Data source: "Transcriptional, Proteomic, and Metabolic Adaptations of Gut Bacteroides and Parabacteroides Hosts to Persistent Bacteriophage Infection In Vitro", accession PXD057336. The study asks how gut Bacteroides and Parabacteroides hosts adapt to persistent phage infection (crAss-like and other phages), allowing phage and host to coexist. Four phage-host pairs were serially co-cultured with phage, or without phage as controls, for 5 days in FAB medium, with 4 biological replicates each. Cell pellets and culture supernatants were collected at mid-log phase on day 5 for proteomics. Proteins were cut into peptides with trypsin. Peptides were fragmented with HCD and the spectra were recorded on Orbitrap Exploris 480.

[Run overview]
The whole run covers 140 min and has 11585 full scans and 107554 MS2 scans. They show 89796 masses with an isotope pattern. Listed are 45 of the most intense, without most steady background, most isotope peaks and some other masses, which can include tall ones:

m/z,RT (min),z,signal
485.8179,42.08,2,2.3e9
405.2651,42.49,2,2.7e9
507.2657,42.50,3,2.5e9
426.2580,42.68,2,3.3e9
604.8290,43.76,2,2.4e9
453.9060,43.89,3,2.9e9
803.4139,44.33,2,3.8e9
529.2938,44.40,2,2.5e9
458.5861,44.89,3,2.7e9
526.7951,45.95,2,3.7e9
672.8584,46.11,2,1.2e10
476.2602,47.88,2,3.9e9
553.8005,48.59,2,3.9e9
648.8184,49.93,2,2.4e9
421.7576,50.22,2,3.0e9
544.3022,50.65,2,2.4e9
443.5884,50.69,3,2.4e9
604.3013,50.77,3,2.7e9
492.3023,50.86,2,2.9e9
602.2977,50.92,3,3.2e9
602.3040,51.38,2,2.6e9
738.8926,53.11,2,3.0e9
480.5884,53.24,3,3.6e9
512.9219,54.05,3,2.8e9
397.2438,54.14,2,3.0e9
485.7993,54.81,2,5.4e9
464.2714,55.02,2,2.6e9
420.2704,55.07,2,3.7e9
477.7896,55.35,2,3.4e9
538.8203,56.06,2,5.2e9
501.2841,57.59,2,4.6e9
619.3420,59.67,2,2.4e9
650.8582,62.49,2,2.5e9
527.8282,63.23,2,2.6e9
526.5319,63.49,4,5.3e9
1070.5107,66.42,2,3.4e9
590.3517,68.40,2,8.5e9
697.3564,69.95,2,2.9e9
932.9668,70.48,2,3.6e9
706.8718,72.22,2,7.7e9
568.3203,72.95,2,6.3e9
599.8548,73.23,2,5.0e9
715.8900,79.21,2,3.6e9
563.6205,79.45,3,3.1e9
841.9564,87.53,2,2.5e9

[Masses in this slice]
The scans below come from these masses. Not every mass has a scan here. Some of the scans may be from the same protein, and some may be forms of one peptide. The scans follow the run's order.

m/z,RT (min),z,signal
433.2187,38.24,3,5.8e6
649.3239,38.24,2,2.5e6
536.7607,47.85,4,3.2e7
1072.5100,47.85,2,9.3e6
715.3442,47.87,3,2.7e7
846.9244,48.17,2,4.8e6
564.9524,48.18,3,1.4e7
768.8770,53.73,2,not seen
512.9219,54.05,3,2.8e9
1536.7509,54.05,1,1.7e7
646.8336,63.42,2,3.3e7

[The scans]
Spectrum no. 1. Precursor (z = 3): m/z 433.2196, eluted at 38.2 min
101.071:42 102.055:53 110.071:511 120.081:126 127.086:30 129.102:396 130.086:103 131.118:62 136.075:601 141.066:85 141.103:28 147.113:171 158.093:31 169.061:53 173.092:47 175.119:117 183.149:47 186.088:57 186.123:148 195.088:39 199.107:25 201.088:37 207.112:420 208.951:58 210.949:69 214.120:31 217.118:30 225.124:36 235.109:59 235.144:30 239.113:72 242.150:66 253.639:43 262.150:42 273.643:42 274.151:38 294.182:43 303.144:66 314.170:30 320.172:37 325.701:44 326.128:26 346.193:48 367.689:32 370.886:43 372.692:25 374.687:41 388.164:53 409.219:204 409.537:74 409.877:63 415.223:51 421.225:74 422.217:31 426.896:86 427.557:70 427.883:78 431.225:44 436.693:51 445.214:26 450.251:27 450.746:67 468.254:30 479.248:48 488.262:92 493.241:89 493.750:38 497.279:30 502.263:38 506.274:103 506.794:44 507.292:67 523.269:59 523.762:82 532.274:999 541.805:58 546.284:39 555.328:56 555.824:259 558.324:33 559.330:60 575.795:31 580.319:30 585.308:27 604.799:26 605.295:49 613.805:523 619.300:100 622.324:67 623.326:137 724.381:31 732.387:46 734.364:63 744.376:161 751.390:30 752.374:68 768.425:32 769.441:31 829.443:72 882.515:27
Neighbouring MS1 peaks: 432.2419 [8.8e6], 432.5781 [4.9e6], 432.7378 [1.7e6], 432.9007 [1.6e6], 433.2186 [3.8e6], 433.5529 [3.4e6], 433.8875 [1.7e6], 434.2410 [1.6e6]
Call: AYYRPTHFSR
ID confidence: firm, 99%
Competing matches: none found
Protein: TonB-dependent receptor (DWX27_06960, A0AAQ0RTQ3, Bacteroides intestinalis)
Ions assigned:
110.071 immonium H
120.081 immonium F
136.075 immonium Y
158.093 y1-NH3
175.119 y1
199.107 int. PT
207.112 a2
235.109 b2
239.113 int. TH
262.150 y2
273.643 y4++
320.172 int. YR
367.689 b6-H2O++
372.692 y6++
409.219 y3
409.537 y9+++
445.214 b7++
450.746 y7++
523.269 y8-H2O++
523.762 y8-NH3++
532.274 y8++
546.284 y4
604.799 y9-H2O++
605.295 y9-NH3++
613.805 y9++
724.381 a6
734.364 b6-H2O
744.376 y6
752.374 b6

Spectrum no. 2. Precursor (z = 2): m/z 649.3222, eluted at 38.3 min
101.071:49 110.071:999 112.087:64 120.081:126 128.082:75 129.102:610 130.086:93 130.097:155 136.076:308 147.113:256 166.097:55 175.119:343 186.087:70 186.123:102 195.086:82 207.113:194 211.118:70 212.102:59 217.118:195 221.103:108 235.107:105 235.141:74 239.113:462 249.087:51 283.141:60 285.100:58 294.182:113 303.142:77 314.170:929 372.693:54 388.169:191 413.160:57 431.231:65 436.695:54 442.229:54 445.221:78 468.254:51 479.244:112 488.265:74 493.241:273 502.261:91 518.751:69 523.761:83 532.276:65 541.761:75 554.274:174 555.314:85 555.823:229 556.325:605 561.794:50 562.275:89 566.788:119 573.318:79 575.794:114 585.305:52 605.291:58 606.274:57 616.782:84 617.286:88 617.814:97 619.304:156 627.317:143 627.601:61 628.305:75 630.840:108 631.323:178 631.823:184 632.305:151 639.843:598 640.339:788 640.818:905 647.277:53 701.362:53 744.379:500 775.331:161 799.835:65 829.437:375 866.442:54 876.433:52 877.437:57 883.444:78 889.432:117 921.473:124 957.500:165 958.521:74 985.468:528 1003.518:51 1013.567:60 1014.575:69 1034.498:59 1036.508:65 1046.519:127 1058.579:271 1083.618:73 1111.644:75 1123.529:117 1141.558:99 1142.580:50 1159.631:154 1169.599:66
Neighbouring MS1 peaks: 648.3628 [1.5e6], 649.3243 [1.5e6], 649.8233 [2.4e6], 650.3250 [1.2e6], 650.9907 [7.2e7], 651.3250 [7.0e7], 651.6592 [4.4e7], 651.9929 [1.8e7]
The same neutral mass as scan 1, at another charge and at about the same time. Recurring here: that scan's b2, b7++, y1, y6, y6++ and y8++.
Call: AYYRPTHFSR
ID confidence: good, 85%
Competing matches: none found
Protein: TonB-dependent receptor (DWX27_06960, A0AAQ0RTQ3, Bacteroides intestinalis)
Ions assigned:
110.071 immonium H
112.087 immonium R-NH3
120.081 immonium F
136.076 immonium Y
175.119 y1
207.113 a2
235.107 b2
372.693 y6++
442.229 y7-NH3++
445.221 b7++
518.751 b8++
523.761 y8-NH3++
532.276 y8++
554.274 b4
562.275 b9++
605.291 y9-NH3++
640.818 precursor-NH3++
744.379 y6
883.444 y7-NH3
889.432 b7
1036.508 b8
1046.519 y8-NH3
1123.529 b9

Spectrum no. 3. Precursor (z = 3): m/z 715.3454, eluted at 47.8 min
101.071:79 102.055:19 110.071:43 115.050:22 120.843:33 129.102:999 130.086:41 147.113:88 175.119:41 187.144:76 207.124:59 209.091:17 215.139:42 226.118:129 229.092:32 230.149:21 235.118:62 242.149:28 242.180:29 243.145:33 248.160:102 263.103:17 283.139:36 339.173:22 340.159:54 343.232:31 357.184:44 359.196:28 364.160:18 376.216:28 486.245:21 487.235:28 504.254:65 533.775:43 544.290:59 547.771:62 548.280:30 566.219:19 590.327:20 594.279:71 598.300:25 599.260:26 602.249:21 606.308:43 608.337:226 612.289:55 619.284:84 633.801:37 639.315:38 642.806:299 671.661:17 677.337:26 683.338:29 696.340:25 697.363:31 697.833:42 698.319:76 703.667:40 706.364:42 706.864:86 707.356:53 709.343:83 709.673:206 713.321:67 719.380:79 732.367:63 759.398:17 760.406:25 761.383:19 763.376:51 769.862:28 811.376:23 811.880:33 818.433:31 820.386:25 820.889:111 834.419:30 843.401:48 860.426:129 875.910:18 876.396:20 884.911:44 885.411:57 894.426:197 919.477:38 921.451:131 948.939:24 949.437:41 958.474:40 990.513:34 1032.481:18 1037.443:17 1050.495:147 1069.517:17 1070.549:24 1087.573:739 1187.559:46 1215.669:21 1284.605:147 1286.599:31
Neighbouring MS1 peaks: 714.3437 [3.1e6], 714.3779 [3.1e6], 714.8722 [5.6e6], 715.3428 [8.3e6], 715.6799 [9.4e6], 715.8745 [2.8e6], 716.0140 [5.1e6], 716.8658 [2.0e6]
Call: GGNKFDLQPHESDITEQTK
ID confidence: firm, 99%
Competing matches: none found
Protein: TonB-dependent receptor (DWX27_06960, A0AAQ0RTQ3, Bacteroides intestinalis)
Ions assigned:
101.071 immonium Q
102.055 immonium E
110.071 immonium H
115.050 b2
129.102 y1-H2O
130.086 y1-NH3
147.113 y1
187.144 int. IT-CO
207.124 int. PH-CO
215.139 int. IT
226.118 int. QP
229.092 b3
230.149 y2-H2O
235.118 int. PH
242.149 int. LQ
243.145 int. NK
248.160 y2
263.103 int. FD
339.173 b4-H2O
340.159 b4-NH3
357.184 b4
359.196 y3-NH3
364.160 int. PHE
376.216 y3
486.245 b5-H2O
487.235 b5-NH3
504.254 b5
547.771 b10++
566.219 int. PHESD
594.279 y10++
602.249 b6-NH3
606.308 y5
612.289 b11++
619.284 b6
633.801 y11-H2O++
639.315 y16+++
642.806 y11++
696.340 y18+++
697.833 y12-H2O++
698.319 y12-NH3++
709.343 precursor-H2O+++
709.673 precursor-NH3+++
713.321 b13++
732.367 b7
763.376 y13++
769.862 b14++
811.376 b15-H2O++
811.880 b15-NH3++
820.386 b15++
820.889 y14++
834.419 y7
843.401 b8-NH3
860.426 b8
875.910 b16-H2O++
876.396 b16-NH3++
884.911 b16++
885.411 y15-H2O++
894.426 y15++
921.451 y8
948.939 b17++
949.437 b17++ iso1
958.474 y16++
1032.481 y9-H2O
1050.495 y9
1187.559 y10
1284.605 y11

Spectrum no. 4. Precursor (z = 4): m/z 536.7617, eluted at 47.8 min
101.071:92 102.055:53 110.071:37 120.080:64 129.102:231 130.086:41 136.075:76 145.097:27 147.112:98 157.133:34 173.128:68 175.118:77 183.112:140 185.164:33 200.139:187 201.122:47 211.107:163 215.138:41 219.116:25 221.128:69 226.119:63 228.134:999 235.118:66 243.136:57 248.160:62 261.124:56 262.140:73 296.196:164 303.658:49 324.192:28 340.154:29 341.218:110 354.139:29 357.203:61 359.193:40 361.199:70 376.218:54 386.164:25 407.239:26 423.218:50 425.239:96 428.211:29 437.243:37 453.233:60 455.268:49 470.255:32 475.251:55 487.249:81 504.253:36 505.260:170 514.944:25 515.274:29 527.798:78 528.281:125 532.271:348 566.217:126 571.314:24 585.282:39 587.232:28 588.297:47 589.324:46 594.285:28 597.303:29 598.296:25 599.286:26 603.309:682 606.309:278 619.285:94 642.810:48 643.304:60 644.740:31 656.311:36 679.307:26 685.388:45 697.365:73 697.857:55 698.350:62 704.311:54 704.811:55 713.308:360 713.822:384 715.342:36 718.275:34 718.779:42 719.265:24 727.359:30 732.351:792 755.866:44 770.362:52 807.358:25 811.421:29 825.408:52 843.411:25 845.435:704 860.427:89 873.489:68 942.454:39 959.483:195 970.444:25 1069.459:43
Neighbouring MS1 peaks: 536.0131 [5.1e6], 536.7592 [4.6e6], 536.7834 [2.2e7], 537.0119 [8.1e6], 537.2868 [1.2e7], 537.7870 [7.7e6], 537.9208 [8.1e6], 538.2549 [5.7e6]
The same neutral mass as scan 3, in a different charge state and at about the same time. Recurring here: that scan's b6, b8, y1, y2, y3, y5, y10++ and y11++.
Call: GGNKFDLQPHESDITEQTK
ID confidence: firm, 99%
Competing matches: none found
Protein: TonB-dependent receptor (DWX27_06960, A0AAQ0RTQ3, Bacteroides intestinalis)
Ions assigned:
101.071 immonium Q
102.055 immonium E
110.071 immonium H
120.080 immonium F
129.102 y1-H2O
130.086 y1-NH3
147.112 y1
248.160 y2
303.658 y5++
359.193 y3-NH3
376.218 y3
487.249 y4-H2O
504.253 b5
505.260 y4
585.282 y10-H2O++
588.297 y5-H2O
594.285 y10++
606.309 y5
619.285 b6
642.810 y11++
704.311 b13-H2O++
704.811 b13-NH3++
715.342 b7-NH3
843.411 b8-NH3
860.427 b8
Likely interfering peptide: LNIEAGGGVDK, charge 2, m/z 536.78; its peaks: b2 228.134, y2 262.140, b3 341.218, y5 475.251, y6 532.271, y7 603.309, y8 732.351, y9 845.435, y10 959.483

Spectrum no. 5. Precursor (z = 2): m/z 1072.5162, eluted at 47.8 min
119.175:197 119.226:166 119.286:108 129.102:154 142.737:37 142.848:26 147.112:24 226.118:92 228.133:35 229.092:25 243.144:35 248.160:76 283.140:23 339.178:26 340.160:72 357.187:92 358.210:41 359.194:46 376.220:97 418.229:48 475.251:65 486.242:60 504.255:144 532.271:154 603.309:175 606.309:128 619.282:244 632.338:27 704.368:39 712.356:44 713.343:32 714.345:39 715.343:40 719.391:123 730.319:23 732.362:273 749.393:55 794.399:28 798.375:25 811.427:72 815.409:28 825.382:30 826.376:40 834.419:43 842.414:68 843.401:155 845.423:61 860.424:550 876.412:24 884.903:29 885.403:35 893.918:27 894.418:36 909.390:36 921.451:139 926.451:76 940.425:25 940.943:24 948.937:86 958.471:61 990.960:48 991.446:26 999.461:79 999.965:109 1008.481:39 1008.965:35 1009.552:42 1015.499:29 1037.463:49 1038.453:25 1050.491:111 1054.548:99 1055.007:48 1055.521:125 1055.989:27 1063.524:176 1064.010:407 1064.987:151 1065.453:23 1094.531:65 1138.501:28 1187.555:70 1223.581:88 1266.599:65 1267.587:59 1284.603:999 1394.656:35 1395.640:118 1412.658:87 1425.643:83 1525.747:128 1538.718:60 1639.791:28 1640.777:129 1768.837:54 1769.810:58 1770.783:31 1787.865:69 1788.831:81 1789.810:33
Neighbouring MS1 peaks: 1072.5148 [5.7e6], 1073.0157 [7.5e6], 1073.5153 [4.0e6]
Same neutral mass as scan 4, in a different charge state and at about the same time. Recurring here: scan 4's b5, b6, b8, y1, y2, y3 and y5.
Call: GGNKFDLQPHESDITEQTK
ID confidence: firm, 99%
Competing matches: none found
Protein: TonB-dependent receptor (DWX27_06960, A0AAQ0RTQ3, Bacteroides intestinalis)
Ions assigned:
129.102 y1-H2O
147.112 y1
226.118 int. QP
229.092 b3
243.144 int. NK
248.160 y2
339.178 b4-H2O
340.160 b4-NH3
357.187 b4
358.210 y3-H2O
359.194 y3-NH3
376.220 y3
486.242 b5-H2O
504.255 b5
606.309 y5
619.282 b6
704.368 a7
715.343 b7-NH3
719.391 y6
732.362 b7
834.419 y7
842.414 b8-H2O
843.401 b8-NH3
860.424 b8
884.903 b16++
885.403 b16++ iso1
894.418 y15++
921.451 y8
940.425 b17-NH3++
948.937 b17++
958.471 y16++
999.461 b18++
999.965 b18++ iso1
1015.499 y17++
1050.491 y9
1064.010 precursor-NH3++
1094.531 b10
1187.555 y10
1223.581 b11
1266.599 y11-H2O
1267.587 y11-NH3
1284.603 y11
1394.656 y12-H2O
1395.640 y12-NH3
1412.658 y12
1425.643 b13
1525.747 y13
1538.718 b14
1640.777 y14

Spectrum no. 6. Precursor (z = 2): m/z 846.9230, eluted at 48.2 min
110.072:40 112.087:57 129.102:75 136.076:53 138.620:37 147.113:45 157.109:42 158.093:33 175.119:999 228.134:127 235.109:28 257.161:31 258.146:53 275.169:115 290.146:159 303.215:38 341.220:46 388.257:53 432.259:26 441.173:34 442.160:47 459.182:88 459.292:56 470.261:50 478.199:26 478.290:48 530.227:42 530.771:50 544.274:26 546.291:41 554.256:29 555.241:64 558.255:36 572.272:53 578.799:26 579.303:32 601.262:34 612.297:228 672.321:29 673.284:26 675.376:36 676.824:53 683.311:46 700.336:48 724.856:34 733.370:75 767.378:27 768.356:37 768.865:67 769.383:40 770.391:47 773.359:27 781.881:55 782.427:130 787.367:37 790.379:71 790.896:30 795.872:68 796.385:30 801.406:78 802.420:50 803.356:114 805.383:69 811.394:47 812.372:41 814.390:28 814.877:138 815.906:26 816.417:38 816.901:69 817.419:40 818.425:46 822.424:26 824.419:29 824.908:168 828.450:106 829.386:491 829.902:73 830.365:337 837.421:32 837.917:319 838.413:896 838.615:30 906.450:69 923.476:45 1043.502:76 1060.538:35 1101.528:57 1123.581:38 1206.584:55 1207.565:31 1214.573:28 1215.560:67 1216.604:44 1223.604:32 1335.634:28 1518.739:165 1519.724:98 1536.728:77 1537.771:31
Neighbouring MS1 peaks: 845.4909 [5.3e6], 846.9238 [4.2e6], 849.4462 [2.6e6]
Call: INLEYHTTNEFRR
ID confidence: firm, 99%
Competing matches: none found
Protein: TonB-dependent receptor (DWX27_06960, A0AAQ0RTQ3, Bacteroides intestinalis)
Ions assigned:
110.072 immonium H
112.087 immonium R-NH3
136.076 immonium Y
157.109 y1-H2O
158.093 y1-NH3
175.119 y1
228.134 b2
341.220 b3
470.261 b4
478.290 y3
530.771 y8++
612.297 y9++
676.824 y10++
724.856 y11-NH3++
733.370 y11++
770.391 b6
781.881 y12-NH3++
790.379 y12++
805.383 y6-NH3
822.424 y6
837.917 precursor-H2O++
838.413 precursor-NH3++
906.450 y7-NH3
923.476 y7
1043.502 y8-NH3
1060.538 y8
1206.584 y9-NH3
1215.560 b10
1223.604 y9
1335.634 y10-NH3
1518.739 b12

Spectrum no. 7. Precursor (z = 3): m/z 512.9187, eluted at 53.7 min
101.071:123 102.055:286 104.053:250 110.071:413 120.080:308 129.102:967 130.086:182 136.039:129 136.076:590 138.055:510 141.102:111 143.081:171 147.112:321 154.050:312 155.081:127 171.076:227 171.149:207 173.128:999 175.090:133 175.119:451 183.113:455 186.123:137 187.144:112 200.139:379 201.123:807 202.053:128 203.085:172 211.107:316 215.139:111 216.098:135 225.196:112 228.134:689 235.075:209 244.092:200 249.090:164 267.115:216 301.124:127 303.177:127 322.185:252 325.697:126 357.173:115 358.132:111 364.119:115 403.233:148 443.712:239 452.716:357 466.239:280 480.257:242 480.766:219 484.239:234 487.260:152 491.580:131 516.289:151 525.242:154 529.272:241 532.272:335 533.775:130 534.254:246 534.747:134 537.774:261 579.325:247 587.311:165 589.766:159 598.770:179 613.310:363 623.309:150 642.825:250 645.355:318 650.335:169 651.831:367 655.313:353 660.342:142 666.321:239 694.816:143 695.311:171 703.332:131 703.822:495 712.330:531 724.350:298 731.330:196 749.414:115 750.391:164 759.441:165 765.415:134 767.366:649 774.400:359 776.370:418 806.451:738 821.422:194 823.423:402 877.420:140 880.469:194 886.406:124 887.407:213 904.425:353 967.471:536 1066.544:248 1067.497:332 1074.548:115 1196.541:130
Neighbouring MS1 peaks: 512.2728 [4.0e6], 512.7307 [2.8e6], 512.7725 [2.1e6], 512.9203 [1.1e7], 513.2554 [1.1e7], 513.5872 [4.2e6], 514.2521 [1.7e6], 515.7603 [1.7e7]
Relative to scan 6, this peptide measures about 156.10 Da lighter. The peaks in common include that scan's b2 and y1. Shifted by that mass, divided by the ion's charge: that scan's y3 to 322.185 (y2 here), y6 to 666.321 (y5 here), y7 to 767.366 (y6 here), y8 to 904.425 (y7 here), y8++ to 452.716 (y7++ here).
Call: INLEYHTTNEFR
ID confidence: firm, 99%
Competing matches: none found
Protein: TonB-dependent receptor (DWX27_06960, A0AAQ0RTQ3, Bacteroides intestinalis)
Ions assigned:
102.055 immonium E
110.071 immonium H
120.080 immonium F
136.076 immonium Y
175.119 y1
200.139 a2
211.107 b2-NH3
228.134 b2
322.185 y2
443.712 y7-H2O++
452.716 y7++
525.242 y8-H2O++
534.254 y8++
589.766 y9-H2O++
598.770 y9++
655.313 y10++
666.321 y5
703.332 y11-H2O++
703.822 y11-NH3++
712.330 y11++
767.366 y6
886.406 y7-H2O
887.407 y7-NH3
904.425 y7
1067.497 y8
1196.541 y9
Likely interfering peptide: SM[Oxidation]EVDGKEIEIDR, charge 3, m/z 512.91; its peaks: b2 235.075, b3 364.119, y3 403.233, y4 532.272, y5 645.355, y6 774.400, y9 1074.548

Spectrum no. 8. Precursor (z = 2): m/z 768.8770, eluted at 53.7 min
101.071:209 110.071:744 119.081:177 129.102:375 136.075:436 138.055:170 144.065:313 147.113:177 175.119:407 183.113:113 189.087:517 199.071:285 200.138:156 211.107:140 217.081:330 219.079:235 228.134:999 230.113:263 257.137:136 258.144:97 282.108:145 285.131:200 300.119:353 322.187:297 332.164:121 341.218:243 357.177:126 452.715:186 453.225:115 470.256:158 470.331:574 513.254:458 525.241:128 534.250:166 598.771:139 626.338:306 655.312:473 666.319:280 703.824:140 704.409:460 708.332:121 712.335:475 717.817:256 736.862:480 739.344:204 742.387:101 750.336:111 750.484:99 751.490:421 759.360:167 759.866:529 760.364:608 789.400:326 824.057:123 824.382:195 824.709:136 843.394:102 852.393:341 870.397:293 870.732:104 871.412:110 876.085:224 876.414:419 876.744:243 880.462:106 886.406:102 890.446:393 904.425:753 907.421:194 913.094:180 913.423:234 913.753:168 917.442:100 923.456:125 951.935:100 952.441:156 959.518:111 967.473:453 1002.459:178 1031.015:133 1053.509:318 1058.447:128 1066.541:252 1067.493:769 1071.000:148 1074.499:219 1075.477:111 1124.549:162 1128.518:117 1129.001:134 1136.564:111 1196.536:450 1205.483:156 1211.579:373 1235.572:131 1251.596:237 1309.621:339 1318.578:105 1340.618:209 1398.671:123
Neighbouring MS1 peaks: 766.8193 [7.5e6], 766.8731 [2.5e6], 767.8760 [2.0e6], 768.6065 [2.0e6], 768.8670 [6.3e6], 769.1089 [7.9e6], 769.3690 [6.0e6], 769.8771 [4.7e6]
The same neutral mass as scan 7, in a different charge state and at about the same time. The peaks in common include that scan's y7, y7++, y8, y8++, y9, y9++, y10++ and y11++.
Call: INLEYHTTNEFR
ID confidence: firm, 99%
Competing matches: none found
Protein: TonB-dependent receptor (DWX27_06960, A0AAQ0RTQ3, Bacteroides intestinalis)
Ions assigned:
110.071 immonium H
136.075 immonium Y
175.119 y1
200.138 a2
211.107 b2-NH3
228.134 b2
322.187 y2
341.218 b3
357.177 int. NLE
452.715 y7++
470.256 b4
525.241 y8-H2O++
534.250 y8++
598.771 y9++
655.312 y10++
666.319 y5
703.824 y11-NH3++
712.335 y11++
750.336 y6-NH3
759.866 precursor-H2O++
760.364 precursor-NH3++
886.406 y7-H2O
904.425 y7
1067.493 y8
1196.536 y9
1309.621 y10

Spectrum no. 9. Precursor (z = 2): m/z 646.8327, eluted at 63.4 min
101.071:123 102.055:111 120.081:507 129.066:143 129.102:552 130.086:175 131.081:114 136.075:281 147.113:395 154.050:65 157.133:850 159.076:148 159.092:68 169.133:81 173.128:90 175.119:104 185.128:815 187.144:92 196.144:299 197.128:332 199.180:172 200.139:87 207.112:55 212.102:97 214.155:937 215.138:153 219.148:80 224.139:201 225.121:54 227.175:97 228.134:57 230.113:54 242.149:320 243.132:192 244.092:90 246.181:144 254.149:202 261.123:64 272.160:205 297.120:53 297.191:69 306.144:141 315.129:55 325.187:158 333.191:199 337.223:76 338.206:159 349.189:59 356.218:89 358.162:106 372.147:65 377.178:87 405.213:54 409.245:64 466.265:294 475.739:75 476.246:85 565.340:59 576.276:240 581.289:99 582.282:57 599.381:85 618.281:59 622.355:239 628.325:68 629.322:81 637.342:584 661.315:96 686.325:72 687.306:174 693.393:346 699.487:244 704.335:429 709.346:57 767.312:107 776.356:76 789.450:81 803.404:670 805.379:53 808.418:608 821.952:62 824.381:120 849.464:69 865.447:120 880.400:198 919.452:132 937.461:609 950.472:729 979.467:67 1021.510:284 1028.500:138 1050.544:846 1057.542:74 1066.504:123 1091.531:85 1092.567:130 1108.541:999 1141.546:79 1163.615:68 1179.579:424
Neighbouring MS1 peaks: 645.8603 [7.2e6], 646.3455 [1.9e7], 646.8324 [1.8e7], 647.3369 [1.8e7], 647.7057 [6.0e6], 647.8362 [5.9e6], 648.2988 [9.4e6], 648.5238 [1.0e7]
Call: IASAFVQNEWK
ID confidence: firm, 99%
Competing matches: none found
Protein: TonB-dependent receptor (DWX27_06960, A0AAQ0RTQ3, Bacteroides intestinalis)
Ions assigned:
101.071 immonium Q
102.055 immonium E
120.081 immonium F
129.102 y1-H2O
130.086 y1-NH3
147.113 y1
157.133 a2
159.092 immonium W
185.128 b2
212.102 int. ASA-H2O
230.113 int. ASA
254.149 b3-H2O
272.160 b3
306.144 int. SAF
325.187 b4-H2O
333.191 y2
405.213 int. SAFV
475.739 y7++
576.276 y4
581.289 y10-H2O++
686.325 y5-H2O
687.306 y5-NH3
704.335 y5
803.404 y6
950.472 y7
1021.510 y8
1108.541 y9
1179.579 y10
Likely interfering peptide: QILEDAGVGYVK, charge 2, m/z 646.35; its peaks: b2 242.149, y2 246.181, y3 409.245, y4 466.265, y6 622.355, y7 693.393, y8 808.418, y9 937.461, y10 1050.544

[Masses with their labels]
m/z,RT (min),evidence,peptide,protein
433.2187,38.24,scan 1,AYYRPTHFSR,TonB-dependent receptor (A0AAQ0RTQ3)
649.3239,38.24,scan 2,AYYRPTHFSR,TonB-dependent receptor (A0AAQ0RTQ3)
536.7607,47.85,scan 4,GGNKFDLQPHESDITEQTK,TonB-dependent receptor (A0AAQ0RTQ3)
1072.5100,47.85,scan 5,GGNKFDLQPHESDITEQTK,TonB-dependent receptor (A0AAQ0RTQ3)
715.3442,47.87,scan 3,GGNKFDLQPHESDITEQTK,TonB-dependent receptor (A0AAQ0RTQ3)
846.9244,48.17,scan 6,INLEYHTTNEFRR,TonB-dependent receptor (A0AAQ0RTQ3)
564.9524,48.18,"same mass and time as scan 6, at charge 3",INLEYHTTNEFRR,TonB-dependent receptor (A0AAQ0RTQ3)
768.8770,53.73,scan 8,INLEYHTTNEFR,TonB-dependent receptor (A0AAQ0RTQ3)
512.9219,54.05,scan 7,INLEYHTTNEFR,TonB-dependent receptor (A0AAQ0RTQ3)
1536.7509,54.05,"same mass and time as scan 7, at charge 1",INLEYHTTNEFR,TonB-dependent receptor (A0AAQ0RTQ3)
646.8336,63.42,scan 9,IASAFVQNEWK,TonB-dependent receptor (A0AAQ0RTQ3)

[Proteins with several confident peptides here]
- Scans 1, 2, 3, 4, 5, 6, 7, 8 and 9: 5 peptides of TonB-dependent receptor (DWX27_06960, A0AAQ0RTQ3, Bacteroides intestinalis). These scans cover residues 311-352 and 453-463 of its 773 residues.